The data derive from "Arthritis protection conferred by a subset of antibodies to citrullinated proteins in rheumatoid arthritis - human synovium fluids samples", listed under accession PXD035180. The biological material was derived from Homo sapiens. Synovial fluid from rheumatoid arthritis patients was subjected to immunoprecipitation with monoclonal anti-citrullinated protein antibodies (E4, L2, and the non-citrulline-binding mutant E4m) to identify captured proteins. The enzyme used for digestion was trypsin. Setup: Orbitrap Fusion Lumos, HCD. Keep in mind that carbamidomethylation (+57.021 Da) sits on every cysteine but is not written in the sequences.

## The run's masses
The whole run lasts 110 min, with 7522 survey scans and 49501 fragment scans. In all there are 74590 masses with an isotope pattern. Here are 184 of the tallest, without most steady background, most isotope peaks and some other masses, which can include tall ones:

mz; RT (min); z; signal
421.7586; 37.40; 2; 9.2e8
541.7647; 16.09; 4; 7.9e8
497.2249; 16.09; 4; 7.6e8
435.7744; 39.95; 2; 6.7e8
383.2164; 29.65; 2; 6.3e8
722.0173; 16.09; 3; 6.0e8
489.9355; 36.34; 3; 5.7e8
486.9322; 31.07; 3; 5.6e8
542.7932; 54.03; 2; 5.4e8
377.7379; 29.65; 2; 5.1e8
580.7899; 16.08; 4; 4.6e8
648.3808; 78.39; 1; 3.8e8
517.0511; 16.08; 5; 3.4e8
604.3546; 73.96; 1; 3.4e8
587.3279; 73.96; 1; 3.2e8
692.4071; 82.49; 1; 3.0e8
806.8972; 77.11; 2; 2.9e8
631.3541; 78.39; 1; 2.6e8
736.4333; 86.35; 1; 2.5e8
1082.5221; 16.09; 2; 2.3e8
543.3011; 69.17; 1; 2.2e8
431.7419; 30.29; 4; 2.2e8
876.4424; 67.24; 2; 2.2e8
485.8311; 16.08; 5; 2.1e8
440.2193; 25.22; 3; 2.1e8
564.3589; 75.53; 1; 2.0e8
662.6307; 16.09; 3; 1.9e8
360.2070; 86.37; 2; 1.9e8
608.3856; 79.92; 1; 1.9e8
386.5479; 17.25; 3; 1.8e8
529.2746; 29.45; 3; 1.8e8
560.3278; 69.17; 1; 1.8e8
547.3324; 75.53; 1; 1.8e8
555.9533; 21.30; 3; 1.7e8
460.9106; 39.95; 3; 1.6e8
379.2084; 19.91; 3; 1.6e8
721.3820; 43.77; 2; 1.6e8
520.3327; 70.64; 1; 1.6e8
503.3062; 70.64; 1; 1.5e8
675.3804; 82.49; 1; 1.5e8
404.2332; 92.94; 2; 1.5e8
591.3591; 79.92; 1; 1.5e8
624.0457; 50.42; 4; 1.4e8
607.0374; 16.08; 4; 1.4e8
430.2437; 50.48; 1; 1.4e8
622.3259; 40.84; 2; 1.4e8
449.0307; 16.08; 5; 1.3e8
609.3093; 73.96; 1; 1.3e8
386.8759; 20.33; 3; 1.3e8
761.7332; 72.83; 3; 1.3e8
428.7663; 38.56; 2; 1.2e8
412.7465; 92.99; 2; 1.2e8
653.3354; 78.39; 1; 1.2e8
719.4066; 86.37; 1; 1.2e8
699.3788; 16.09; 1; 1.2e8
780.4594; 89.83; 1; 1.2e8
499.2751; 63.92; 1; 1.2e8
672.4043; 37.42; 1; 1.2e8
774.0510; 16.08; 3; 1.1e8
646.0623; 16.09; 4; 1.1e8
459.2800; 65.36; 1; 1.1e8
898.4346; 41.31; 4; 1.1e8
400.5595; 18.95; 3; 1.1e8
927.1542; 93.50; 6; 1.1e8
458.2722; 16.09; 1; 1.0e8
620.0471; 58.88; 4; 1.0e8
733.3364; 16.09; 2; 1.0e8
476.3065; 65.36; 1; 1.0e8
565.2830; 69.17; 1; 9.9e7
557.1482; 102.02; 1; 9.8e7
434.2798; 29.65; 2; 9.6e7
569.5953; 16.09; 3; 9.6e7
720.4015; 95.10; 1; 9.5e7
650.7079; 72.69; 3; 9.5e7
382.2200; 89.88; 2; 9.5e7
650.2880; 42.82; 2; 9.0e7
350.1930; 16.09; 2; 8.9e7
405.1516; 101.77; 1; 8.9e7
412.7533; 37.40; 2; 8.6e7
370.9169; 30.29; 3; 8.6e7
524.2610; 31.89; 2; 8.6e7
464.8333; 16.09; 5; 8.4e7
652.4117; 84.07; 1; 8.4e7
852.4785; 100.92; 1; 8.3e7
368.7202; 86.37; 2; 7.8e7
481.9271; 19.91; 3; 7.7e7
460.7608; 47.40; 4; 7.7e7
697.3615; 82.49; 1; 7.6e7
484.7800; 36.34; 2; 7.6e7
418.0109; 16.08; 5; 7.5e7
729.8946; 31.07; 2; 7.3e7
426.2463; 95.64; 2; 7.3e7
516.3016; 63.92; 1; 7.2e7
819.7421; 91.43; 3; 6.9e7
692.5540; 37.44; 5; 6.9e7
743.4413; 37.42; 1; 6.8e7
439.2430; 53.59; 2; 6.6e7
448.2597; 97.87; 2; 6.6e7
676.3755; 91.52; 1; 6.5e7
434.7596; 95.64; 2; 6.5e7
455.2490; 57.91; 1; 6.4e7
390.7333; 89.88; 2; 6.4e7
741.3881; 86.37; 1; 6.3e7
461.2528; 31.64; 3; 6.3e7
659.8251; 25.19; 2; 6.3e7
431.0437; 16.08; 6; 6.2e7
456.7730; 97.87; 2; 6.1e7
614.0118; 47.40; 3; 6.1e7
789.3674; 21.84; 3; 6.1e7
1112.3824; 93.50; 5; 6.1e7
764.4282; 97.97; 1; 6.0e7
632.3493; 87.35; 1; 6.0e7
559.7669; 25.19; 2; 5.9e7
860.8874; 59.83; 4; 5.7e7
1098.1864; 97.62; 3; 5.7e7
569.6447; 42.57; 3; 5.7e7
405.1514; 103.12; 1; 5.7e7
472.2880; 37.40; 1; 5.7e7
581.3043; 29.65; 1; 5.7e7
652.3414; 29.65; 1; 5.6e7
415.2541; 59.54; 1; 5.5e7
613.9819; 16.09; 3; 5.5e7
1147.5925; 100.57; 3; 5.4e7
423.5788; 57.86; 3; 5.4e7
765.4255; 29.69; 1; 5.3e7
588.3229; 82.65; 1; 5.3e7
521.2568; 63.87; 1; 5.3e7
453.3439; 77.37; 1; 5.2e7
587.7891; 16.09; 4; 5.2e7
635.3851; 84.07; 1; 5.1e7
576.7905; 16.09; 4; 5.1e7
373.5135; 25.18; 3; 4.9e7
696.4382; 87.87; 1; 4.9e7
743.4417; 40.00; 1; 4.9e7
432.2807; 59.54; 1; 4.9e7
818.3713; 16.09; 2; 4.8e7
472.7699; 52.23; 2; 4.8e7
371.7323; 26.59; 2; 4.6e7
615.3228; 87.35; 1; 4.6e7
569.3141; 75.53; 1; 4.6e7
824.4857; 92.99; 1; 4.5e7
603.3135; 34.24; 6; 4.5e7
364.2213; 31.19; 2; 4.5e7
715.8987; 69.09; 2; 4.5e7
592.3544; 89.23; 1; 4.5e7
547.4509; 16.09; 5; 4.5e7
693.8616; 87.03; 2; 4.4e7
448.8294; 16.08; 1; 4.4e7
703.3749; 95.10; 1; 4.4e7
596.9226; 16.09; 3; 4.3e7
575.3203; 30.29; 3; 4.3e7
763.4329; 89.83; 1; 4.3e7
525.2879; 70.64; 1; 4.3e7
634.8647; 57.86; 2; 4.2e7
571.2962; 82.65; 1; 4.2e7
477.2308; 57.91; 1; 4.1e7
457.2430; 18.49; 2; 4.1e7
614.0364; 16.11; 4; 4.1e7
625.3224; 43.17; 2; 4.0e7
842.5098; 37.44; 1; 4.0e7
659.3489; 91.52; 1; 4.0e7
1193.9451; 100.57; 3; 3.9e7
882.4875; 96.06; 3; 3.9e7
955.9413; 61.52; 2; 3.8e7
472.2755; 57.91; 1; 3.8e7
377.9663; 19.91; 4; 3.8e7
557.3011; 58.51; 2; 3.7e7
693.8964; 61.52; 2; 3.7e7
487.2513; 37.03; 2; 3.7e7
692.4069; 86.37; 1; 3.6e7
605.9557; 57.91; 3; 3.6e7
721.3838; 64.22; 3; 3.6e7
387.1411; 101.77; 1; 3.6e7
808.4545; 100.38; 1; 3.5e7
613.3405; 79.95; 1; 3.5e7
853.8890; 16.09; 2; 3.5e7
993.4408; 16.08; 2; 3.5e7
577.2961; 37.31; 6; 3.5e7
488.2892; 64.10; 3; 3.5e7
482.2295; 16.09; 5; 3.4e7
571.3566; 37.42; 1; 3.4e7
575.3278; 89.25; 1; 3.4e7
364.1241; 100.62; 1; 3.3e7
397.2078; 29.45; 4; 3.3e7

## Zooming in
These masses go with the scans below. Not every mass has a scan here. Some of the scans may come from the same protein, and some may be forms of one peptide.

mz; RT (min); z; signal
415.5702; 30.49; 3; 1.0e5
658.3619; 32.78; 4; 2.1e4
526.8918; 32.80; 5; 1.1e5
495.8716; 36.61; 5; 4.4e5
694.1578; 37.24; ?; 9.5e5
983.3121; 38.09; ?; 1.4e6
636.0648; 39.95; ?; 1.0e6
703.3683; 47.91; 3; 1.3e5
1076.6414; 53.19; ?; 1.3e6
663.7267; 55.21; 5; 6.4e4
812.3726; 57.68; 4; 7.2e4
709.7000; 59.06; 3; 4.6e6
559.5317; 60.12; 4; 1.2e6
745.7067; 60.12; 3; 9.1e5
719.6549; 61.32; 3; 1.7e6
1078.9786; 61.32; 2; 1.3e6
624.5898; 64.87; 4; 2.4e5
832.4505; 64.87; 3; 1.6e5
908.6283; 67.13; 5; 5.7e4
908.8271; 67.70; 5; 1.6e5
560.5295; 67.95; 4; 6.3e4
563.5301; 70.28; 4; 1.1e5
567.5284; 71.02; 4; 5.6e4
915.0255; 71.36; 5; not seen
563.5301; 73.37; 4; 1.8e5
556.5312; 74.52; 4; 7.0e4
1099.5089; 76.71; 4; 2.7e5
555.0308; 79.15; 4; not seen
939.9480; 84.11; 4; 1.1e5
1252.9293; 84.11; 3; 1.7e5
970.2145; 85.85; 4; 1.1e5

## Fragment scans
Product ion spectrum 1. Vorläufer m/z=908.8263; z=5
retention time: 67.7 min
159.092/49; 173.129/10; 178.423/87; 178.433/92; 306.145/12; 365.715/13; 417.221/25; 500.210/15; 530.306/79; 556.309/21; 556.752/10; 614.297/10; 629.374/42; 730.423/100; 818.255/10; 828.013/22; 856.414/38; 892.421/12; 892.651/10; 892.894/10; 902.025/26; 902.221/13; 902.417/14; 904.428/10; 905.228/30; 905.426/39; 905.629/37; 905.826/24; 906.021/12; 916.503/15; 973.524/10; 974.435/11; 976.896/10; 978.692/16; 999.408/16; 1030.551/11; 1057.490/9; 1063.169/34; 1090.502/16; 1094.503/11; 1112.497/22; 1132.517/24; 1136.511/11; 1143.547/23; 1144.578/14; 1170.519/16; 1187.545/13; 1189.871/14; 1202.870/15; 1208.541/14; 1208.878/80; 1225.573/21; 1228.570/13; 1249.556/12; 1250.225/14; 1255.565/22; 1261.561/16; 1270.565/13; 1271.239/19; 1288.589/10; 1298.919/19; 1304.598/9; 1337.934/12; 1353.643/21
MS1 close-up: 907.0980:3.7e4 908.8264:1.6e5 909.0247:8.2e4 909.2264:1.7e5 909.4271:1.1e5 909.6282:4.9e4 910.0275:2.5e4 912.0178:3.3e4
Best match: KGGETSEM(+15.99)YLIQPDSSVKPYRVYCDMNTENGGWTVIQNR isolated at M+1
ID confidence: fairly high
From: Fibrinogen beta chain (FGB, P02675)
Peak labels:
mz,ion
159.092,imm. W
365.715,y_6++
417.221,y_3
500.210,b_9++
530.306,y_4
556.752,b_10++
629.374,y_5
730.423,y_6
905.228,parent-NH3^5
905.426,parent-NH3^5 13C
905.629,parent-NH3^5 13C2
905.826,parent-NH3^5 13C3
916.503,y_7
973.524,y_8
999.408,b_9
1030.551,y_9
1112.497,b_10
1132.517,b_29+++
1144.578,y_10
1170.519,b_30+++
1208.541,b_32+++
1208.878,b_32+++ 13C
1225.573,b_11
1270.565,b_33+++
1353.643,b_12

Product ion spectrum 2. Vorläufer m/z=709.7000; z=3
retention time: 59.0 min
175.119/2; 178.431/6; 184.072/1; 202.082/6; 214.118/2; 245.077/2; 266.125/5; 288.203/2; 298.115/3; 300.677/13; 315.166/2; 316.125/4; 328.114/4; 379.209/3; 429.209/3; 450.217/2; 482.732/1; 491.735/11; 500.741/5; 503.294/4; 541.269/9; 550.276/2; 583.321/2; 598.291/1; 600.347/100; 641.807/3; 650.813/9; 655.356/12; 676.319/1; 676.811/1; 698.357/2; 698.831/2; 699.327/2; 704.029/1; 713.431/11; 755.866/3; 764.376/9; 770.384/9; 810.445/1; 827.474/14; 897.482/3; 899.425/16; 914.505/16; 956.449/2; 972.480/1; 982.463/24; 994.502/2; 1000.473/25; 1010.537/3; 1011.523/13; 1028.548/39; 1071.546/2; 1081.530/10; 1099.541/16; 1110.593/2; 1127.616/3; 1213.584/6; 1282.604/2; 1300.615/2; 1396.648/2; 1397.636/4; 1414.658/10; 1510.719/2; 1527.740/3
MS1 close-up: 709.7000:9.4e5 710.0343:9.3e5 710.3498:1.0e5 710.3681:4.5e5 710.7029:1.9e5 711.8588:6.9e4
Best match: HQLYIDETVNSNIPTNLR
ID confidence: high
From: Fibrinogen beta chain (FGB, P02675)
Peak labels:
mz,ion
175.119,y_1
184.072,internal NS-H2O
202.082,internal NS
214.118,internal VN
245.077,internal DE
266.125,b_2
288.203,y_2
298.115,internal NSN-H2O
300.677,y_5++
315.166,internal TVN
316.125,internal NSN
379.209,b_3
429.209,internal NSNI
450.217,b_7++
491.735,b_8-H2O++
500.741,b_8++
503.294,y_4
541.269,b_9-H2O++
550.276,b_9++
583.321,y_5-NH3
598.291,b_10-H2O++
600.347,y_5
641.807,b_11-H2O++
650.813,b_11++
655.356,b_5
698.831,b_12-H2O++
699.327,b_12-NH3++
704.029,parent-NH3+++
713.431,y_6
755.866,b_13-NH3++
764.376,b_13++
770.384,b_6
810.445,y_7-NH3
827.474,y_7
897.482,y_8-NH3
899.425,b_7
914.505,y_8
972.480,a_8
982.463,b_8-H2O
1000.473,b_8
1010.537,y_9-H2O
1011.523,y_9-NH3
1028.548,y_9
1071.546,a_9
1081.530,b_9-H2O
1099.541,b_9
1110.593,y_10-NH3
1127.616,y_10
1213.584,b_10
1282.604,b_11-H2O
1300.615,b_11
1396.648,b_12-H2O
1397.636,b_12-NH3
1414.658,b_12
1510.719,b_13-NH3
1527.740,b_13

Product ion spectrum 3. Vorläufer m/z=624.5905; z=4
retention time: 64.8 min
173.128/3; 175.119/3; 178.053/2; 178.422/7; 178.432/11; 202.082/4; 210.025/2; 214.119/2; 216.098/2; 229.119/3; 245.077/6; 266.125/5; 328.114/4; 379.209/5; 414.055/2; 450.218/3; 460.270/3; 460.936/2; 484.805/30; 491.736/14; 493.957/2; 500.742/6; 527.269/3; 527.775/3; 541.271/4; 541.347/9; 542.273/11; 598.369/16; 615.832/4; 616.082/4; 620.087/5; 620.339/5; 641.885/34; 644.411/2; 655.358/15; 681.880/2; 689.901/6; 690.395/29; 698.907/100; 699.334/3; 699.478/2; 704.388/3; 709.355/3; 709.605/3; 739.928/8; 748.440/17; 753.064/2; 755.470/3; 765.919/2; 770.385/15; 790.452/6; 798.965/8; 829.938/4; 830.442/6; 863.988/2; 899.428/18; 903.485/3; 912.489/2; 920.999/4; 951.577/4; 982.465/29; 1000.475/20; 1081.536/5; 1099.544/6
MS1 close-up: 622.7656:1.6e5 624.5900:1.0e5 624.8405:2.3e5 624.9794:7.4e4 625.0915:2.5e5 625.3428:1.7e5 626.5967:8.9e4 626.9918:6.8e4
Against scan 2, the neutral mass is about 368.25 Da heavier. Recurring here: scan 2's b_5, b_6, b_7, b_7++, b_8, b_8++, b_9 and y_1. Shifted by that mass, divided by the ion's charge: scan 2's y_5++ to 484.805 (y_8++ here).
Best match: HQLYIDETVNSNIPTNLRVLR
ID confidence: high
From: Fibrinogen beta chain (FGB, P02675)
Peak labels:
mz,ion
175.119,y_1
202.082,internal NS
214.119,internal VN
216.098,internal TN
229.119,internal ID
245.077,internal DE
266.125,b_2
379.209,b_3
450.218,b_7++
484.805,y_8++
491.736,b_8-H2O++
500.742,b_8++
541.271,b_9-H2O++
541.347,y_9++
542.273,b_4
598.369,y_10++
620.087,parent-H2O++++
620.339,parent-NH3++++
641.885,y_11++
655.358,b_5
689.901,y_12-H2O++
690.395,y_12-NH3++
698.907,y_12++
739.928,y_13-NH3++
748.440,y_13++
770.385,b_6
790.452,y_14-NH3++
798.965,y_14++
899.428,b_7
912.489,y_16-NH3++
920.999,y_16++
951.577,y_8-NH3
982.465,b_8-H2O
1000.475,b_8
1081.536,b_9-H2O
1099.544,b_9

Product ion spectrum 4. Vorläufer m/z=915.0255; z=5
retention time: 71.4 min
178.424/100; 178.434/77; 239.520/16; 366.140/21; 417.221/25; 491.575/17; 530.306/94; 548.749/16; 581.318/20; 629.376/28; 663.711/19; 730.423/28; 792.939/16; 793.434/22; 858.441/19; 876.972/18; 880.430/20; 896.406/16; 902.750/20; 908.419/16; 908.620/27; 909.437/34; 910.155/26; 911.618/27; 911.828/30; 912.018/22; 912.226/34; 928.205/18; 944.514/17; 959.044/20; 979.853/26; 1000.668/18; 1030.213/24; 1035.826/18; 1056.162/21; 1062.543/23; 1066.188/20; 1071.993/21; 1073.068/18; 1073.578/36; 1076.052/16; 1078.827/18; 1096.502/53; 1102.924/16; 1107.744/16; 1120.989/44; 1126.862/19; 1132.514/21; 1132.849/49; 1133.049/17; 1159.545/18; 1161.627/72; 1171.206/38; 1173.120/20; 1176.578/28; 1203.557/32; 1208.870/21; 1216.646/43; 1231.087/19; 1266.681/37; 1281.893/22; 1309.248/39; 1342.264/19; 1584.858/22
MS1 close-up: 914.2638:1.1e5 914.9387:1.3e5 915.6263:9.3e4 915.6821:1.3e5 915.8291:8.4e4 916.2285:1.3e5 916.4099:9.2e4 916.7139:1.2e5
Best match: KGGETSEMYLIQPDSSVKPYRVYCDM(+15.99)NTENGGW(+31.99)TVIQNR
ID confidence: very low
From: Fibrinogen beta chain (FGB, P02675), if the peptide is right
Peak labels:
mz,ion
417.221,y_3
530.306,y_4
548.749,b_10++
629.376,y_5
730.423,y_6
911.618,parent-NH3^5
1062.543,y_9
1078.827,y_27+++
1096.502,b_10
1132.514,b_29+++
1132.849,b_29+++ 13C
1159.545,y_10-NH3
1176.578,y_10

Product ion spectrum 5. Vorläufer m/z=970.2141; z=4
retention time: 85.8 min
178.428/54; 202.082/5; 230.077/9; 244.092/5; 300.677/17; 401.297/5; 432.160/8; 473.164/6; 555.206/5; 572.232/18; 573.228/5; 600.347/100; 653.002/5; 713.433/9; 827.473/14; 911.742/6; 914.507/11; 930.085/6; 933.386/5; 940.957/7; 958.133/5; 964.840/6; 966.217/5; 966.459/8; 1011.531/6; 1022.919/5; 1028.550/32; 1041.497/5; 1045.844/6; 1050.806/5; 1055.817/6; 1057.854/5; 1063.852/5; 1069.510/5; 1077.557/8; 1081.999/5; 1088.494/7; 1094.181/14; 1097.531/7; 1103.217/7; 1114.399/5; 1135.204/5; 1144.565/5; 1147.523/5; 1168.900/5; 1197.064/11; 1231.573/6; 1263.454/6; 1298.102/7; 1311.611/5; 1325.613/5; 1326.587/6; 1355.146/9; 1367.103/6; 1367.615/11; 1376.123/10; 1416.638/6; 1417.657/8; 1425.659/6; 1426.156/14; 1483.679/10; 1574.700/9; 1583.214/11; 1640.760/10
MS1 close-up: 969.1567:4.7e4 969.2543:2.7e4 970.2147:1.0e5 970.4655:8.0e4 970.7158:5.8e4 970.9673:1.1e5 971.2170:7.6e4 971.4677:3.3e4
Against scan 2, this peptide measures about 1750.75 Da heavier. Shared peaks include scan 2's y_5, y_5++, y_6, y_7, y_8 and y_9. Shifted by that mass, divided by the ion's charge: scan 2's b_8++ to 1376.123 (b_23++ here), b_9++ to 1425.659 (b_24++ here).
Best match: DNENVVN(+0.98)EYSSELEKHQLYIDETVNSNIPTNLR
ID confidence: low
Lower-ranked matches: DNENVVNEYSSELEKHQ(+0.98)LYIDETVNSNIPTNLR - very low
From: Fibrinogen beta chain (FGB, P02675), if the peptide is right
Peak labels (first sequence):
mz,ion
202.082,a_2
230.077,b_2
244.092,internal NE
300.677,y_5++
473.164,b_4
555.206,b_5-NH3
572.232,b_5
600.347,y_5
713.433,y_6
827.473,y_7
914.507,y_8
1011.531,y_9-NH3
1028.550,y_9
1055.817,b_27+++
1367.103,b_23-H2O++
1367.615,b_23-NH3++
1376.123,b_23++
1416.638,b_24-H2O++
1425.659,b_24++
1426.156,b_24++ 13C
1574.700,b_27-NH3++
1583.214,b_27++

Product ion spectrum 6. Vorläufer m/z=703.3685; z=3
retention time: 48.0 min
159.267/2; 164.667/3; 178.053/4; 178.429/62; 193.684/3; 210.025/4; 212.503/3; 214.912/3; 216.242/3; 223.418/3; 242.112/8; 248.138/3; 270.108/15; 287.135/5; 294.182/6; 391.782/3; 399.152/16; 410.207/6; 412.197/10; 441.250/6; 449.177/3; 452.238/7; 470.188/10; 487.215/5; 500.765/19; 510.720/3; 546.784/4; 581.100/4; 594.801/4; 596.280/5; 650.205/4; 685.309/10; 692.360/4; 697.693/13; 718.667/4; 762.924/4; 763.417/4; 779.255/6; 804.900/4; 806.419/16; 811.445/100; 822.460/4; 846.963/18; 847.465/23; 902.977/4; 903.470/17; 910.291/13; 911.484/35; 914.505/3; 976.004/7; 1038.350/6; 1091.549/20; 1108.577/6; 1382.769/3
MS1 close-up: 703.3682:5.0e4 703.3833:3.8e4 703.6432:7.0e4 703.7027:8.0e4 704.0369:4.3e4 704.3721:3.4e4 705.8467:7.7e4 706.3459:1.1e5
Best match: R(+0.98)EEAPSLRPAPPPISGGGYR
ID confidence: low
From: Fibrinogen beta chain (FGB, P02675), if the peptide is right
Peak labels:
mz,ion
270.108,b_2-NH3
287.135,b_2
399.152,b_3-NH3
452.238,y_9++
470.188,b_4-NH3
487.215,b_4
500.765,y_10++
594.801,b_11-NH3++
596.280,y_6
697.693,parent-NH3+++
762.924,y_15++
806.419,y_8
811.445,y_16++
846.963,y_17++
847.465,y_17++ 13C
902.977,y_18-NH3++
903.470,y_9
911.484,y_18++
976.004,y_19++
1091.549,b_10-NH3
1108.577,b_10

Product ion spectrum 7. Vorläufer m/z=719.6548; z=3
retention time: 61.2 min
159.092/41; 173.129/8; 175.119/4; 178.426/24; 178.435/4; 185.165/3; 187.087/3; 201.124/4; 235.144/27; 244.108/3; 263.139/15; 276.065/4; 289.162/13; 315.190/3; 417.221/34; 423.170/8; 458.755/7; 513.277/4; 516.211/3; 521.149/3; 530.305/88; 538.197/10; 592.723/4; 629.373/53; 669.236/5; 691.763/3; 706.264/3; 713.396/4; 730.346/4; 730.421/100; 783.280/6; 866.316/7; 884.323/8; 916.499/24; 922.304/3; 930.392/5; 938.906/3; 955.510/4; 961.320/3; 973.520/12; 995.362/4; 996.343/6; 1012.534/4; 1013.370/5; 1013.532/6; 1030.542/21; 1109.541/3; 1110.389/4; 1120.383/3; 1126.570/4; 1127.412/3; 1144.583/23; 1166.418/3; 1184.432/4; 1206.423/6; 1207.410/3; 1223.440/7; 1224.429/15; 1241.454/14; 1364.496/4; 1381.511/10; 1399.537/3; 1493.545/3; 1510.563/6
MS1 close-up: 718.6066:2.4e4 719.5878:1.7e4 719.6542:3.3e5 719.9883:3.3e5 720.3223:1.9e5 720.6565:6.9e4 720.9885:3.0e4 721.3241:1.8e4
Best match: VYCDMNTENGGWTVIQNR
ID confidence: high
From: Fibrinogen beta chain (FGB, P02675)
Peak labels:
mz,ion
159.092,imm. W
173.129,internal TV-CO
175.119,y_1
201.124,internal TV
235.144,a_2
244.108,internal GW
263.139,b_2
276.065,internal CD
289.162,y_2
315.190,y_5++
417.221,y_3
423.170,b_3
458.755,y_7++
513.277,y_4-NH3
521.149,internal CDMN
530.305,y_4
538.197,b_4
629.373,y_5
669.236,b_5
713.396,y_6-NH3
730.421,y_6
783.280,b_6
866.316,b_7-H2O
884.323,b_7
916.499,y_7
938.906,y_16-H2O++
955.510,y_8-H2O
973.520,y_8
995.362,b_8-H2O
996.343,b_8-NH3
1012.534,y_9-H2O
1013.370,b_8
1030.542,y_9
1110.389,b_9-NH3
1126.570,y_10-H2O
1127.412,b_9
1144.583,y_10
1166.418,b_10-H2O
1184.432,b_10
1223.440,b_11-H2O
1224.429,b_11-NH3
1241.454,b_11
1510.563,b_13-H2O

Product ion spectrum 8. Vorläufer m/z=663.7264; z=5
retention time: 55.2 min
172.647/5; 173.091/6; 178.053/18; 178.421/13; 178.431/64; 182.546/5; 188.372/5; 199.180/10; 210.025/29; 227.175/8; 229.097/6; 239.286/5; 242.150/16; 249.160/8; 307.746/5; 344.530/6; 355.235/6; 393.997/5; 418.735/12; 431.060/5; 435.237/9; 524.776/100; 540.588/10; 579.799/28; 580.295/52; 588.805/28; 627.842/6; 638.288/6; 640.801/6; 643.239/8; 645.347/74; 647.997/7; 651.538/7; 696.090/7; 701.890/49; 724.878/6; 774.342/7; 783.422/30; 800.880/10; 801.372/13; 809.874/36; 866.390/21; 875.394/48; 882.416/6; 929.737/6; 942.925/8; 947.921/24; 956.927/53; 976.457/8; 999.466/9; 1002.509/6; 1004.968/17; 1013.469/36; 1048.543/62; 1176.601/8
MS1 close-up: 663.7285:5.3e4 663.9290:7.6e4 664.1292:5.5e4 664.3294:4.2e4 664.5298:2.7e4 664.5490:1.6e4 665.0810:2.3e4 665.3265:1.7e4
Best match: ECEEIIRKGGETSEMYLIQPDSSVKPYR
ID confidence: fairly high
From: Fibrinogen beta chain (FGB, P02675)
Peak labels:
mz,ion
199.180,internal II-CO
227.175,internal II
242.150,internal IQ
355.235,internal LIQ
418.735,y_7++
435.237,y_3
524.776,y_9++
579.799,y_10-H2O++
580.295,y_10-NH3++
588.805,y_10++
638.288,b_16+++
643.239,b_5-H2O
645.347,y_11++
701.890,y_12++
774.342,b_6
783.422,y_13++
809.874,b_14++
866.390,b_15-H2O++
875.394,b_15++
947.921,b_16-H2O++
956.927,b_16++
1013.469,b_17++
1048.543,y_9
1176.601,y_10

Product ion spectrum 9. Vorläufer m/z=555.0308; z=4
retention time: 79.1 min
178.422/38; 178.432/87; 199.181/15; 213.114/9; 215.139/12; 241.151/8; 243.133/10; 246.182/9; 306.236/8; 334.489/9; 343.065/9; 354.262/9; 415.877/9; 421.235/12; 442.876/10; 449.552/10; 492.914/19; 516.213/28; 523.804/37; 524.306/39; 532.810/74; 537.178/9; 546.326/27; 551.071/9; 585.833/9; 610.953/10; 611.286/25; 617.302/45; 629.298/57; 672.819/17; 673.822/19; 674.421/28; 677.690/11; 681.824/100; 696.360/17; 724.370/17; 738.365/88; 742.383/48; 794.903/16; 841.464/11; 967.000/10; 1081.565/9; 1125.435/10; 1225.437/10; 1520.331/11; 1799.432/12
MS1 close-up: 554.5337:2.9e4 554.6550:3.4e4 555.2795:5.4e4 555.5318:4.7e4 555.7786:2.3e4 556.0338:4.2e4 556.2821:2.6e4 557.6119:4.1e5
Best match: MGPTELLIEM(+15.99)ED(-18.01)WKGDKVK
ID confidence: very low
Lower-ranked matches: MGPTELLIEM(+15.99)E(-18.01)DWKGDKVK - very low
From: Fibrinogen beta chain (FGB, P02675), if the peptide is right
Peak labels (first sequence):
mz,ion
215.139,internal EL-CO
243.133,internal EL
246.182,y_2
516.213,b_5
546.326,y_5
611.286,b_6-H2O
617.302,y_10++
629.298,b_6
672.819,y_11-H2O++
674.421,y_6
681.824,y_11++
724.370,b_7-H2O
738.365,y_12++
742.383,b_7
794.903,y_13++

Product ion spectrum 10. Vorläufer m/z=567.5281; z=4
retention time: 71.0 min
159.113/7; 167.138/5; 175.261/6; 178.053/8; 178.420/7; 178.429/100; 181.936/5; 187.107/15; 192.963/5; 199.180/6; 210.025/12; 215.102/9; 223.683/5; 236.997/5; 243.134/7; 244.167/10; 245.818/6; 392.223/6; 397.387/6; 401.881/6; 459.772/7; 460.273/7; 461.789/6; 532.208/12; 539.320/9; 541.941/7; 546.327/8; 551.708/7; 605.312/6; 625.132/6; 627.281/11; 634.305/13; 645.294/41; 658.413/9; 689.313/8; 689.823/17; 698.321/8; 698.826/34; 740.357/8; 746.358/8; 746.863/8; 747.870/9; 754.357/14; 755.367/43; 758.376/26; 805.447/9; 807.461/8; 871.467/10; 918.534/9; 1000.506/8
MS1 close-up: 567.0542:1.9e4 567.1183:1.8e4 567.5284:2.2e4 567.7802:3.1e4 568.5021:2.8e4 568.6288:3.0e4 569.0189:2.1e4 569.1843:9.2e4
Best match: M(+15.99)GPTELLIEMEDW(+31.99)KGDKVK
ID confidence: very low
Lower-ranked matches: M(+15.99)GPTELLIEM(+31.99)EDWKGDKVK - very low
From: Fibrinogen beta chain (FGB, P02675), if the peptide is right
Peak labels (first sequence):
mz,ion
243.134,internal EL
532.208,b_5
546.327,y_5
627.281,b_6-H2O
634.305,y_10++
645.294,b_6
689.823,y_11-H2O++
698.826,y_11++
740.357,b_7-H2O
746.358,y_12-H2O++
746.863,y_12-NH3++
755.367,y_12++
758.376,b_7
807.461,b_8-CH4SO
871.467,b_8
1000.506,b_9

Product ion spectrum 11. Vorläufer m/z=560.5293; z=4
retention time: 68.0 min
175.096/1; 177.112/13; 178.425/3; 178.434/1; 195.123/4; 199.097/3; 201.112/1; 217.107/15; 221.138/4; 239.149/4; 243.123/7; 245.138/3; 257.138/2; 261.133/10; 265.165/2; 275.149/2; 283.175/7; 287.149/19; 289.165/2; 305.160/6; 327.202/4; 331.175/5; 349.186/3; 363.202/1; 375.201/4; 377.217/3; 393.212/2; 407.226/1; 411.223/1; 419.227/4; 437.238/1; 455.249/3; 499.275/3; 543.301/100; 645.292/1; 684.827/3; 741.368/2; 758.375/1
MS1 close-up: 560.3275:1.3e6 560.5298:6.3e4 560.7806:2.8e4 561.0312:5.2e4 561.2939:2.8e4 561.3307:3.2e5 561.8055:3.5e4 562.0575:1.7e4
Best match: M(+15.99)GPTELLIEMEDW(+3.99)KGDKVK
ID confidence: very low
From: Fibrinogen beta chain (FGB, P02675), if the peptide is right
Peak labels:
mz,ion
645.292,b_6
684.827,y_11++
741.368,y_12++
758.375,b_7

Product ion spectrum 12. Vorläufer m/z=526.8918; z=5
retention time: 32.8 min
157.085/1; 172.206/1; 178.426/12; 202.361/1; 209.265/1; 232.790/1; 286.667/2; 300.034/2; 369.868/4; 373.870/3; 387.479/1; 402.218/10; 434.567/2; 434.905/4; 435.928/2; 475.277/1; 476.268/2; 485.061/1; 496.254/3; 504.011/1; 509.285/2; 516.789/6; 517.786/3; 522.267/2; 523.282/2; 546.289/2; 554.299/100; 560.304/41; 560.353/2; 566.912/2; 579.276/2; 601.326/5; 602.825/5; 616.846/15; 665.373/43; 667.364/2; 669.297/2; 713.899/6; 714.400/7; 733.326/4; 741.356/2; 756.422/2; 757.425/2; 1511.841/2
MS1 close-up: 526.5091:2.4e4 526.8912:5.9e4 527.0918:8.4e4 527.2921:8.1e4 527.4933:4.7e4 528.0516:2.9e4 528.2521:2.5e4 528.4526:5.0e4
Best match: REEAPSLRPAPPPISGGGYRARPAK
ID confidence: fairly high
From: Fibrinogen beta chain (FGB, P02675)
Peak labels:
mz,ion
369.868,b_10+++
373.870,y_11+++
402.218,b_11+++
434.567,b_12+++
476.268,y_14+++
516.789,y_10++
554.299,b_10++
560.304,y_11++
602.825,b_11++
616.846,y_12++
665.373,y_13++
713.899,y_14++
714.400,y_14++ 13C
756.422,b_14++
1511.841,b_14

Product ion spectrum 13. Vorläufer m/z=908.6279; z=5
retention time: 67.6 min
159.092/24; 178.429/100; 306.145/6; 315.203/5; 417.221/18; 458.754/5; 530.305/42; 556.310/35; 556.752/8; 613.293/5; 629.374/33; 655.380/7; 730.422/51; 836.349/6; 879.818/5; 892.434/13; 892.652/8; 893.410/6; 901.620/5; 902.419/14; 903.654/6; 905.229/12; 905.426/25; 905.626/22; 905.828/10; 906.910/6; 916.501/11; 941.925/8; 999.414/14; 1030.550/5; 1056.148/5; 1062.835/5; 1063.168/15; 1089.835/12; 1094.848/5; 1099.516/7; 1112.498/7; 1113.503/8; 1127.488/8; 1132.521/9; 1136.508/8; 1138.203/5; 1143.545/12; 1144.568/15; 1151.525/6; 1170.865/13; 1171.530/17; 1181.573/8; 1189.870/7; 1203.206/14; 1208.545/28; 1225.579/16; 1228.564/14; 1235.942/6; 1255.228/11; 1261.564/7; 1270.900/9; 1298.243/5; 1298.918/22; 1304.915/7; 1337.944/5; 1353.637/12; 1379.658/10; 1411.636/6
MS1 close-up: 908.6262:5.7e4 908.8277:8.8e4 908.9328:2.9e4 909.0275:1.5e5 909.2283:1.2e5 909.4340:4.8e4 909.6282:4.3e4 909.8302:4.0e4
Compared with scan 7, the neutral mass is about 2382.16 Da heavier. Recurring here: scan 7's y_3, y_4, y_5, y_6, y_7, y_7++ and y_9.
Best match: KGGETSEM(+15.99)YLIQPDSSVKPYRVYCDMNTENGGWTVIQNR
ID confidence: fairly high
From: Fibrinogen beta chain (FGB, P02675)
Peak labels:
mz,ion
159.092,imm. W
315.203,internal SVK
417.221,y_3
458.754,y_7++
530.305,y_4
556.752,b_10++
613.293,b_11++
629.374,y_5
730.422,y_6
836.349,b_8
905.229,parent-NH3^5
905.426,parent-NH3^5 13C
905.626,parent-NH3^5 13C2
905.828,parent-NH3^5 13C3
916.501,y_7
999.414,b_9
1030.550,y_9
1062.835,y_27+++
1063.168,y_27+++ 13C
1112.498,b_10
1113.503,b_10 13C
1132.521,b_29+++
1208.545,b_32+++
1225.579,b_11
1353.637,b_12

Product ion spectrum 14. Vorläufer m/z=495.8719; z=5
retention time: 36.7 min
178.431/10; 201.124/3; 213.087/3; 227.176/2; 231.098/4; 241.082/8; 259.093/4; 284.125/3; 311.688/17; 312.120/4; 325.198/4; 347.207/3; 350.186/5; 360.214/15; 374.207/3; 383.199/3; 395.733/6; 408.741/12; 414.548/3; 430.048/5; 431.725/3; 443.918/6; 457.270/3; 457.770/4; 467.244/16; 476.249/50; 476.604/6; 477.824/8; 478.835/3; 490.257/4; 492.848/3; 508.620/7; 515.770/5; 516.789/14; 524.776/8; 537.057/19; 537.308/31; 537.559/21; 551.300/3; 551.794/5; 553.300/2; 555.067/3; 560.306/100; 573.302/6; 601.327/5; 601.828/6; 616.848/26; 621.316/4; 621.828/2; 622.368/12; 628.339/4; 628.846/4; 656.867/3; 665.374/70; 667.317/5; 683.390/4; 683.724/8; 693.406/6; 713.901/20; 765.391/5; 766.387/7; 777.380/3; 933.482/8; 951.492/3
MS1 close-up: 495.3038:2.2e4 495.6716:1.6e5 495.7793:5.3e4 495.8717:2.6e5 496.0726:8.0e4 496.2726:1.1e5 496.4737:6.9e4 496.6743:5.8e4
Best match: EEAPSLRPAPPPISGGGYRARPAK isolated at M+1
ID confidence: fairly high
From: Fibrinogen beta chain (FGB, P02675)
Peak labels:
mz,ion
201.124,y_2-NH3
231.098,a_2
241.082,b_2-H2O
259.093,b_2
312.120,b_3-H2O
325.198,internal RPA
383.199,b_7-H2O++
431.725,b_8-H2O++
443.918,y_13+++
467.244,b_9-H2O++
476.249,b_9++
508.620,y_15+++
515.770,b_10-H2O++
516.789,y_10++
524.776,b_10++
551.300,y_11-H2O++
551.794,y_11-NH3++
560.306,y_11++
573.302,b_11++
616.848,y_12++
621.828,b_12++
622.368,internal PSLRPA
656.867,y_13-NH3++
665.374,y_13++
683.390,y_20+++
683.724,y_20+++ 13C
713.901,y_14++
765.391,b_7-H2O
933.482,b_9-H2O
951.492,b_9

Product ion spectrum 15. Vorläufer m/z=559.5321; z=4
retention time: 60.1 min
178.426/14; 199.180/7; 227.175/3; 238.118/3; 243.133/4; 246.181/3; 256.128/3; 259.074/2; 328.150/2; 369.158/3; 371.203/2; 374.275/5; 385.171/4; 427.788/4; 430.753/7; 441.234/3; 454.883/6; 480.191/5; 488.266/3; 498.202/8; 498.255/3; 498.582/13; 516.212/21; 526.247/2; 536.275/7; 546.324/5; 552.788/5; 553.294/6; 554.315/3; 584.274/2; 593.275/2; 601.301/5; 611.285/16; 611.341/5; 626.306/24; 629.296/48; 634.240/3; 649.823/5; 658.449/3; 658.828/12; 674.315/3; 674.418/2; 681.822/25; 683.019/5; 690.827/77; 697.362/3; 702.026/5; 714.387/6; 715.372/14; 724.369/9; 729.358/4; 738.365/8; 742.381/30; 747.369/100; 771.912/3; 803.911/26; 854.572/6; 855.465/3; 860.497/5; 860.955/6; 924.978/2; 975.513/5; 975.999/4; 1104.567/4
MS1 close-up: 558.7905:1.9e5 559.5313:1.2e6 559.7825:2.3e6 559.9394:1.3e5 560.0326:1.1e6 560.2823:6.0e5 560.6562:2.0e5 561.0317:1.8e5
Best match: MGPTELLIEM(+15.99)EDWKGDKVK
ID confidence: high
From: Fibrinogen beta chain (FGB, P02675)
Peak labels:
mz,ion
199.180,internal LL-CO
227.175,internal LL
238.118,internal GPT-H2O
243.133,internal EL
246.181,y_2
256.128,internal GPT
328.150,internal PTE
369.158,b_4-H2O
374.275,y_3
385.171,internal GPTE
430.753,y_7++
441.234,internal PTEL
488.266,y_8++
498.202,b_5-H2O
498.582,y_12+++
516.212,b_5
536.275,y_13+++
546.324,y_5
552.788,y_9++
553.294,y_9++ 13C
554.315,internal PTELL
601.301,a_6
611.285,b_6-H2O
626.306,y_10++
629.296,b_6
658.828,y_11-CH4SO++
674.418,y_6
681.822,y_11-H2O++
683.019,y_17+++
690.827,y_11++
702.026,y_18+++
714.387,a_7
715.372,y_12-CH4SO++
724.369,b_7-H2O
738.365,y_12-H2O++
742.381,b_7
747.369,y_12++
771.912,y_13-CH4SO++
803.911,y_13++
855.465,b_8
860.497,y_7
924.978,y_15++
1104.567,y_9

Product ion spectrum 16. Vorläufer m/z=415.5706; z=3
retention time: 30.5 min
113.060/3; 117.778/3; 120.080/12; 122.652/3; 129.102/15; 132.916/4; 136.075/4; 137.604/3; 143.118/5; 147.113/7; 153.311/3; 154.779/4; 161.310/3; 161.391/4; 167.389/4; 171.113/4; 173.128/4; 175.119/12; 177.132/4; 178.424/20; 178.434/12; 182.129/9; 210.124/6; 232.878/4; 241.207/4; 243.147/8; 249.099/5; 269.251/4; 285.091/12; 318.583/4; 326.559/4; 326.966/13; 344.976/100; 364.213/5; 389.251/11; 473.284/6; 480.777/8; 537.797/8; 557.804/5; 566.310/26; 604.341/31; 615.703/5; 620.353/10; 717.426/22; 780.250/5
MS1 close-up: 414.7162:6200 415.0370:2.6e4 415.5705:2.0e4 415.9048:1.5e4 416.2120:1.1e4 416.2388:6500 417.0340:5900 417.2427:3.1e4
Best match: LGNDKISQLTR
ID confidence: high
From: Fibrinogen beta chain (FGB, P02675)
Peak labels:
mz,ion
143.118,a_2
171.113,b_2
175.119,y_1
389.251,y_3
480.777,y_8++
537.797,y_9++
566.310,y_10++
604.341,y_5
717.426,y_6

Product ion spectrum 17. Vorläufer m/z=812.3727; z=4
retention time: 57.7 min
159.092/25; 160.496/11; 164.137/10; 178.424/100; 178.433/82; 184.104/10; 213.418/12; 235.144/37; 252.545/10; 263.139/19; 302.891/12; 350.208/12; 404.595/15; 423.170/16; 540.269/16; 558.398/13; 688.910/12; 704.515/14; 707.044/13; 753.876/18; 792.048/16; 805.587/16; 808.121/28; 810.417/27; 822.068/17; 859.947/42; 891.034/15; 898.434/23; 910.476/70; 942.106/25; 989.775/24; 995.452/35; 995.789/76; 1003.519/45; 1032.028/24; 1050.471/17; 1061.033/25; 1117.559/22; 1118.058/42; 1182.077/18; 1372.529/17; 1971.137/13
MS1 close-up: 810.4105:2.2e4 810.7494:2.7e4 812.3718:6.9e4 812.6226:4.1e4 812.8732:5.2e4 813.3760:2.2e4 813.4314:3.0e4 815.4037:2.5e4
Against scan 7, the neutral mass is about 1089.52 Da heavier. Shared peaks include that scan's b_2 and b_3. Moved by the same mass, divided by the ion's charge: scan 7's y_5++ to 859.947 (y_15++ here), y_7++ to 1003.519 (y_17++ here).
Best match: VYCDMNTENGGWTVIQNRQDGSVDFGRK
ID confidence: fairly high
From: Fibrinogen beta chain (FGB, P02675)
Peak labels:
mz,ion
159.092,imm. W
235.144,a_2
263.139,b_2
423.170,b_3
753.876,y_13++
808.121,parent-NH3++++
810.417,y_14++
822.068,y_22+++
859.947,y_15++
910.476,y_16++
942.106,y_25+++
995.452,y_26+++
995.789,y_26+++ 13C
1003.519,y_17++
1032.028,y_18++
1117.559,y_20++
1118.058,y_20++ 13C
1182.077,y_21++

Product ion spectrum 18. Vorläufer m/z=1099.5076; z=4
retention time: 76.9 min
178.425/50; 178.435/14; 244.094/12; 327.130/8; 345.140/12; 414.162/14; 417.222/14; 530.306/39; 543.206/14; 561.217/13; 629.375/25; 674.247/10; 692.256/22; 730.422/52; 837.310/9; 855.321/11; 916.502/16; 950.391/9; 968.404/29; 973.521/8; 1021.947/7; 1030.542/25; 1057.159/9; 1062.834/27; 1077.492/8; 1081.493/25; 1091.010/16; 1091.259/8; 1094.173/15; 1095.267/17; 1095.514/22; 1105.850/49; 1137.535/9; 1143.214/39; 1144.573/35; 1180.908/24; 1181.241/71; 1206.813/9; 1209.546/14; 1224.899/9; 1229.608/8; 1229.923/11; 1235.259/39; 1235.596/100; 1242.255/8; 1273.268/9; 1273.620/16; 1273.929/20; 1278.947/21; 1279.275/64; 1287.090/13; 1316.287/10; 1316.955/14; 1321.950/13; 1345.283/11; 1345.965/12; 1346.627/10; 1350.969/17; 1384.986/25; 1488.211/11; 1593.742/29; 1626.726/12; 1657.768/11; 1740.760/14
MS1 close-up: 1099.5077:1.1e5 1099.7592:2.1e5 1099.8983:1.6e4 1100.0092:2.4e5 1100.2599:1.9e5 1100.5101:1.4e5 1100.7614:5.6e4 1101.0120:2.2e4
Relative to scan 7, the neutral mass is about 2238.06 Da heavier. The peaks in common include scan 7's y_3, y_4, y_5, y_6, y_7, y_8 and y_9.
Best match: GGETSEMYLIQPDSSVKPYRVYCDMNTENGGWTVIQNR
ID confidence: high
From: Fibrinogen beta chain (FGB, P02675)
Peak labels:
mz,ion
244.094,b_3
327.130,b_4-H2O
345.140,b_4
414.162,b_5-H2O
417.222,y_3
530.306,y_4
543.206,b_6-H2O
561.217,b_6
629.375,y_5
674.247,b_7-H2O
692.256,b_7
730.422,y_6
837.310,b_8-H2O
855.321,b_8
916.502,y_7
950.391,b_9-H2O
968.404,b_9
973.521,y_8
1030.542,y_9
1062.834,y_27+++
1081.493,b_10
1143.214,y_29+++
1180.908,y_30+++
1181.241,y_30+++ 13C
1209.546,b_11
1235.259,y_31+++
1235.596,y_31+++ 13C
1273.620,y_11
1278.947,y_32+++
1279.275,y_32+++ 13C
1287.090,y_21++
1321.950,y_33+++
1350.969,y_34+++
1593.742,y_27++
1657.768,y_28++

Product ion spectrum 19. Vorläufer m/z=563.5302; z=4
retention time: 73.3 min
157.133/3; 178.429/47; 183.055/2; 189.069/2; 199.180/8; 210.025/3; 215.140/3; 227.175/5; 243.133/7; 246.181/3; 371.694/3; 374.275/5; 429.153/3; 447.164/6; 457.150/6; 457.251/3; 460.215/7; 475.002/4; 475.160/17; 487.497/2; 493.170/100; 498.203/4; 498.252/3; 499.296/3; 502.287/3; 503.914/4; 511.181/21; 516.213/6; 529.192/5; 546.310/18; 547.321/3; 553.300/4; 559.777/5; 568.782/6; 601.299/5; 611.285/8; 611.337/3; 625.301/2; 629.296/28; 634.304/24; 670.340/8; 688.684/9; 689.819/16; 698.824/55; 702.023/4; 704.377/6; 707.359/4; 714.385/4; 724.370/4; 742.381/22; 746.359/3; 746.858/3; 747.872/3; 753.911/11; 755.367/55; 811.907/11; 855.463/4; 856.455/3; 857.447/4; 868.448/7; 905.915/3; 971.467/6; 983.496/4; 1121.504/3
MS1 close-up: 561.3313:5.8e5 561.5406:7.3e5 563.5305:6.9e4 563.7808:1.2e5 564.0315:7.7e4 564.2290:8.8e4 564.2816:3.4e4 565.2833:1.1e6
Compared with scan 15, the neutral mass is about 15.99 Da heavier. Shared peaks include that scan's b_5, b_6, b_7, b_8, y_2 and y_3. Shifted by that mass, divided by the ion's charge: that scan's y_10++ to 634.304, y_11++ to 698.824, y_12++ to 755.367, y_12+++ to 503.914, y_13++ to 811.907.
Best match: MGPTELLIEMEDW(+31.99)KGDKVK
ID confidence: medium
Lower-ranked matches: MGPTELLIEM(+31.99)EDWKGDKVK - very low
From: Fibrinogen beta chain (FGB, P02675), if the peptide is right
Peak labels (first sequence):
mz,ion
189.069,b_2
199.180,internal LL-CO
215.140,internal EL-CO
227.175,internal LL
243.133,internal EL
246.181,y_2
374.275,y_3
498.203,b_5-H2O
503.914,y_12+++
516.213,b_5
559.777,y_9-H2O++
568.782,y_9++
601.299,a_6
611.285,b_6-H2O
625.301,y_10-H2O++
629.296,b_6
634.304,y_10++
689.819,y_11-H2O++
698.824,y_11++
707.359,y_18+++
714.385,a_7
724.370,b_7-H2O
742.381,b_7
746.359,y_12-H2O++
746.858,y_12-NH3++
755.367,y_12++
811.907,y_13++
855.463,b_8
868.448,y_14++
983.496,y_16++

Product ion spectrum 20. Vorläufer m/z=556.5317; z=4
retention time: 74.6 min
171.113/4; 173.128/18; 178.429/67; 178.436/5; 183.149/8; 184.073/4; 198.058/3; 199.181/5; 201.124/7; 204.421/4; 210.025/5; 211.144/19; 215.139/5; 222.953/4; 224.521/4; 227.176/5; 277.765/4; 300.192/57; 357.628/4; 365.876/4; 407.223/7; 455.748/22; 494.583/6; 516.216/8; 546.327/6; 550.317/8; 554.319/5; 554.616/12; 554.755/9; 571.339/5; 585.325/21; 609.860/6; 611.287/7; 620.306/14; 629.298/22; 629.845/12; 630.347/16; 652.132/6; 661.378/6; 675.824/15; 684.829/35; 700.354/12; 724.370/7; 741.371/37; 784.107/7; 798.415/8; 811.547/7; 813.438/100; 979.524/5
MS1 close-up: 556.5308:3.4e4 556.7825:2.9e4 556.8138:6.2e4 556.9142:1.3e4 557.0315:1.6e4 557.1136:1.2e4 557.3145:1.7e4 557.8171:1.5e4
Best match: MGPTELLIEMEDW(+3.99)KGDKVK
ID confidence: very low
From: Fibrinogen beta chain (FGB, P02675), if the peptide is right
Peak labels:
mz,ion
494.583,y_12+++
516.216,b_5
546.327,y_5
554.319,internal PTELL
611.287,b_6-H2O
620.306,y_10++
629.298,b_6
675.824,y_11-H2O++
684.829,y_11++
724.370,b_7-H2O
741.371,y_12++
979.524,y_8

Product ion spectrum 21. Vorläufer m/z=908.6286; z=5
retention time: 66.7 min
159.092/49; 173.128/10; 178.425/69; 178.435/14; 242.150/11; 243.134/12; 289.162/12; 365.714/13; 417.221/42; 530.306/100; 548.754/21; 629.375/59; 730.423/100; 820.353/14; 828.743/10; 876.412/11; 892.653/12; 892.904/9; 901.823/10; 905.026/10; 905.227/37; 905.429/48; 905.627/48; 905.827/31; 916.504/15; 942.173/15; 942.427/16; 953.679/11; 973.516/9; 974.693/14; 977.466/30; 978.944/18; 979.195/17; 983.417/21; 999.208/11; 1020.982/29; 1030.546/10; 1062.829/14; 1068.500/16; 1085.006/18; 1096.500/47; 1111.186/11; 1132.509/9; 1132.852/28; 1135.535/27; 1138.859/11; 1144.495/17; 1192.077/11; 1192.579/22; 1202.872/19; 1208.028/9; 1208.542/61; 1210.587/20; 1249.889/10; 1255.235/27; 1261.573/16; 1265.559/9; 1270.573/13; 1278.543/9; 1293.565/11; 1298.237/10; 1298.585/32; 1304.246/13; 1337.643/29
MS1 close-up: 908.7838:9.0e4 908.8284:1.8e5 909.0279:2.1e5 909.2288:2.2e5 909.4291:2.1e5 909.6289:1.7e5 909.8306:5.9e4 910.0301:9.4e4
The same precursor as scan 13. A modification may sit on another residue here, which would move the fragments between the two sites. Shared peaks include scan 13's b_29+++, b_32+++, y_3, y_4, y_5, y_6, y_7 and y_9.
Best match: KGGETSEMYLIQPDSSVKPYRVYCDM(+15.99)NTENGGWTVIQNR
ID confidence: fairly high
From: Fibrinogen beta chain (FGB, P02675)
Peak labels:
mz,ion
159.092,imm. W
242.150,internal IQ
289.162,y_2
365.714,y_6++
417.221,y_3
530.306,y_4
548.754,b_10++
629.375,y_5
730.423,y_6
820.353,b_8
905.026,parent-H2O^5
905.227,parent-NH3^5
905.429,parent-NH3^5 13C
905.627,parent-NH3^5 13C2
905.827,parent-NH3^5 13C3
916.504,y_7
973.516,y_8
983.417,b_9
1030.546,y_9
1068.500,a_10
1096.500,b_10
1132.509,b_29+++
1132.852,b_29+++ 13C
1135.535,parent++++
1208.542,b_32+++
1270.573,b_33+++
1304.246,b_34+++
1337.643,b_12

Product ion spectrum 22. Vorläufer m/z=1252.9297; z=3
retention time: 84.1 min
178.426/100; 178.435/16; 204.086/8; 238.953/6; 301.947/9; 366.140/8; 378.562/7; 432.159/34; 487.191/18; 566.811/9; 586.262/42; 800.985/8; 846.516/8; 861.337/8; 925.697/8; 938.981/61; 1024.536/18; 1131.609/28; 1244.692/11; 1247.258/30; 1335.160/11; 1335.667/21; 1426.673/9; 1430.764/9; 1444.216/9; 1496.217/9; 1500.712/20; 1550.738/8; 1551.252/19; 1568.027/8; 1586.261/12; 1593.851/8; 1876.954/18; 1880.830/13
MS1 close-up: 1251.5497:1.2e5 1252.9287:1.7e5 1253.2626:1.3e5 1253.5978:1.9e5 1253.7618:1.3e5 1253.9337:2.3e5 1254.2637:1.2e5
Best match: (-17.03)-QGFGNVATNTDGKNYCGLPGEYWLGNDKISQLTR
ID confidence: fairly high
From: Fibrinogen beta chain (FGB, P02675)
Peak labels:
mz,ion
487.191,b_5
586.262,b_6
938.981,y_16++
1131.609,y_10
1244.692,y_11
1247.258,parent-NH3+++
1335.160,y_23++
1335.667,y_23++ 13C
1430.764,y_12
1550.738,y_27++
1551.252,y_27++ 13C
1586.261,y_28++
1593.851,y_13
1876.954,y_16
1880.830,b_18

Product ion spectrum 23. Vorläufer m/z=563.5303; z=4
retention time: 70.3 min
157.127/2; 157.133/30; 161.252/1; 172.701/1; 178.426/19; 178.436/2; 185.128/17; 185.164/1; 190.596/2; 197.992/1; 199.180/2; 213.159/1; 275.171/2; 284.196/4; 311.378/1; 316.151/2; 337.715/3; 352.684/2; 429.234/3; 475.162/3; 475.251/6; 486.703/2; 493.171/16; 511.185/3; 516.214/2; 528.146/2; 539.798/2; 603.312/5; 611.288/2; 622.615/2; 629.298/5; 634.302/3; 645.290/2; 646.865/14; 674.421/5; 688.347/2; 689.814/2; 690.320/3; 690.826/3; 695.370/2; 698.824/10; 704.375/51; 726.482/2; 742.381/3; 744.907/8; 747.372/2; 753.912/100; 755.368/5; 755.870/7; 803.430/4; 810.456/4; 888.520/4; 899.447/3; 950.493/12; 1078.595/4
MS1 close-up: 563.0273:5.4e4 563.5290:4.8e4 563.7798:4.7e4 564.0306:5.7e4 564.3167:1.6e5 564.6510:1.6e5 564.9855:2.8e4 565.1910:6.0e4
Best match: MGPTELLIEMEDW(+31.99)KGDKVK
ID confidence: very low
Lower-ranked matches: MGPTELLIEM(+31.99)EDWKGDKVK - very low
From: Fibrinogen beta chain (FGB, P02675), if the peptide is right
Peak labels (first sequence):
mz,ion
337.715,y_6++
516.214,b_5
611.288,b_6-H2O
629.298,b_6
634.302,y_10++
674.421,y_6
688.347,y_17+++
689.814,y_11-H2O++
690.320,y_11-NH3++
690.826,y_11-NH3++ 13C
698.824,y_11++
742.381,b_7
755.368,y_12++
755.870,y_12++ 13C

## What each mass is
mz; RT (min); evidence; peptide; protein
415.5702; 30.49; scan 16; LGNDKISQLTR; FGB
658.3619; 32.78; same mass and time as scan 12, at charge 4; REEAPSLRPAPPPISGGGYRARPAK; FGB
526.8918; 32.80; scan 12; REEAPSLRPAPPPISGGGYRARPAK; FGB
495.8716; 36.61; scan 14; EEAPSLRPAPPPISGGGYRARPAK isolated at M+1; FGB
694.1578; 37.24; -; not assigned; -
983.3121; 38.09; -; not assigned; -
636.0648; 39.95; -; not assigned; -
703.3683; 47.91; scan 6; R(+0.98)EEAPSLRPAPPPISGGGYR (only a guess); FGB, if the peptide is right
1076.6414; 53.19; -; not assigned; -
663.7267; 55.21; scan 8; ECEEIIRKGGETSEMYLIQPDSSVKPYR; FGB
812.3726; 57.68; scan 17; VYCDMNTENGGWTVIQNRQDGSVDFGRK; FGB
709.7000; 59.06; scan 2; HQLYIDETVNSNIPTNLR; FGB
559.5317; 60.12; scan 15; MGPTELLIEM(+15.99)EDWKGDKVK; FGB
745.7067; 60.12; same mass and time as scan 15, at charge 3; MGPTELLIEM(+15.99)EDWKGDKVK; FGB
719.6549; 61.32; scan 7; VYCDMNTENGGWTVIQNR; FGB
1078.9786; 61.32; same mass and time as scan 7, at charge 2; VYCDMNTENGGWTVIQNR; FGB
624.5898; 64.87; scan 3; HQLYIDETVNSNIPTNLRVLR; FGB
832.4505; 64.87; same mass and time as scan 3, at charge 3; HQLYIDETVNSNIPTNLRVLR; FGB
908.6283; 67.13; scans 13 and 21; KGGETSEM(+15.99)YLIQPDSSVKPYRVYCDMNTENGGWTVIQNR; FGB
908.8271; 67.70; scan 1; KGGETSEM(+15.99)YLIQPDSSVKPYRVYCDMNTENGGWTVIQNR isolated at M+1; FGB
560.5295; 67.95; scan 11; M(+15.99)GPTELLIEMEDW(+3.99)KGDKVK (only a guess); FGB, if the peptide is right
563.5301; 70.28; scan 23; MGPTELLIEMEDW(+31.99)KGDKVK (only a guess); FGB, if the peptide is right
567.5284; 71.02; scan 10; M(+15.99)GPTELLIEMEDW(+31.99)KGDKVK (only a guess); FGB, if the peptide is right
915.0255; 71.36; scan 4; KGGETSEMYLIQPDSSVKPYRVYCDM(+15.99)NTENGGW(+31.99)TVIQNR (only a guess); FGB, if the peptide is right
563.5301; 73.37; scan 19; MGPTELLIEMEDW(+31.99)KGDKVK (uncertain); FGB, if the peptide is right
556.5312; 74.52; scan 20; MGPTELLIEMEDW(+3.99)KGDKVK (only a guess); FGB, if the peptide is right
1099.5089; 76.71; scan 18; GGETSEMYLIQPDSSVKPYRVYCDMNTENGGWTVIQNR; FGB
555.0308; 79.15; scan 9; MGPTELLIEM(+15.99)ED(-18.01)WKGDKVK (only a guess); FGB, if the peptide is right
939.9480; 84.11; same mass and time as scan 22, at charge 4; (-17.03)-QGFGNVATNTDGKNYCGLPGEYWLGNDKISQLTR; FGB
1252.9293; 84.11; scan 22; (-17.03)-QGFGNVATNTDGKNYCGLPGEYWLGNDKISQLTR; FGB
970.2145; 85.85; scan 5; DNENVVN(+0.98)EYSSELEKHQLYIDETVNSNIPTNLR (uncertain); FGB, if the peptide is right

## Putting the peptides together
- Scans 1, 2, 3, 7, 8, 12, 13, 14, 15, 16, 17, 18, 21 and 22: 12 peptides of Fibrinogen beta chain (FGB, P02675). These scans cover residues 53-77, 179-199, 240-295 and 301-353 of its 491 residues. Scans 4, 5, 6, 9, 10, 11, 19, 20 and 23 may belong here too.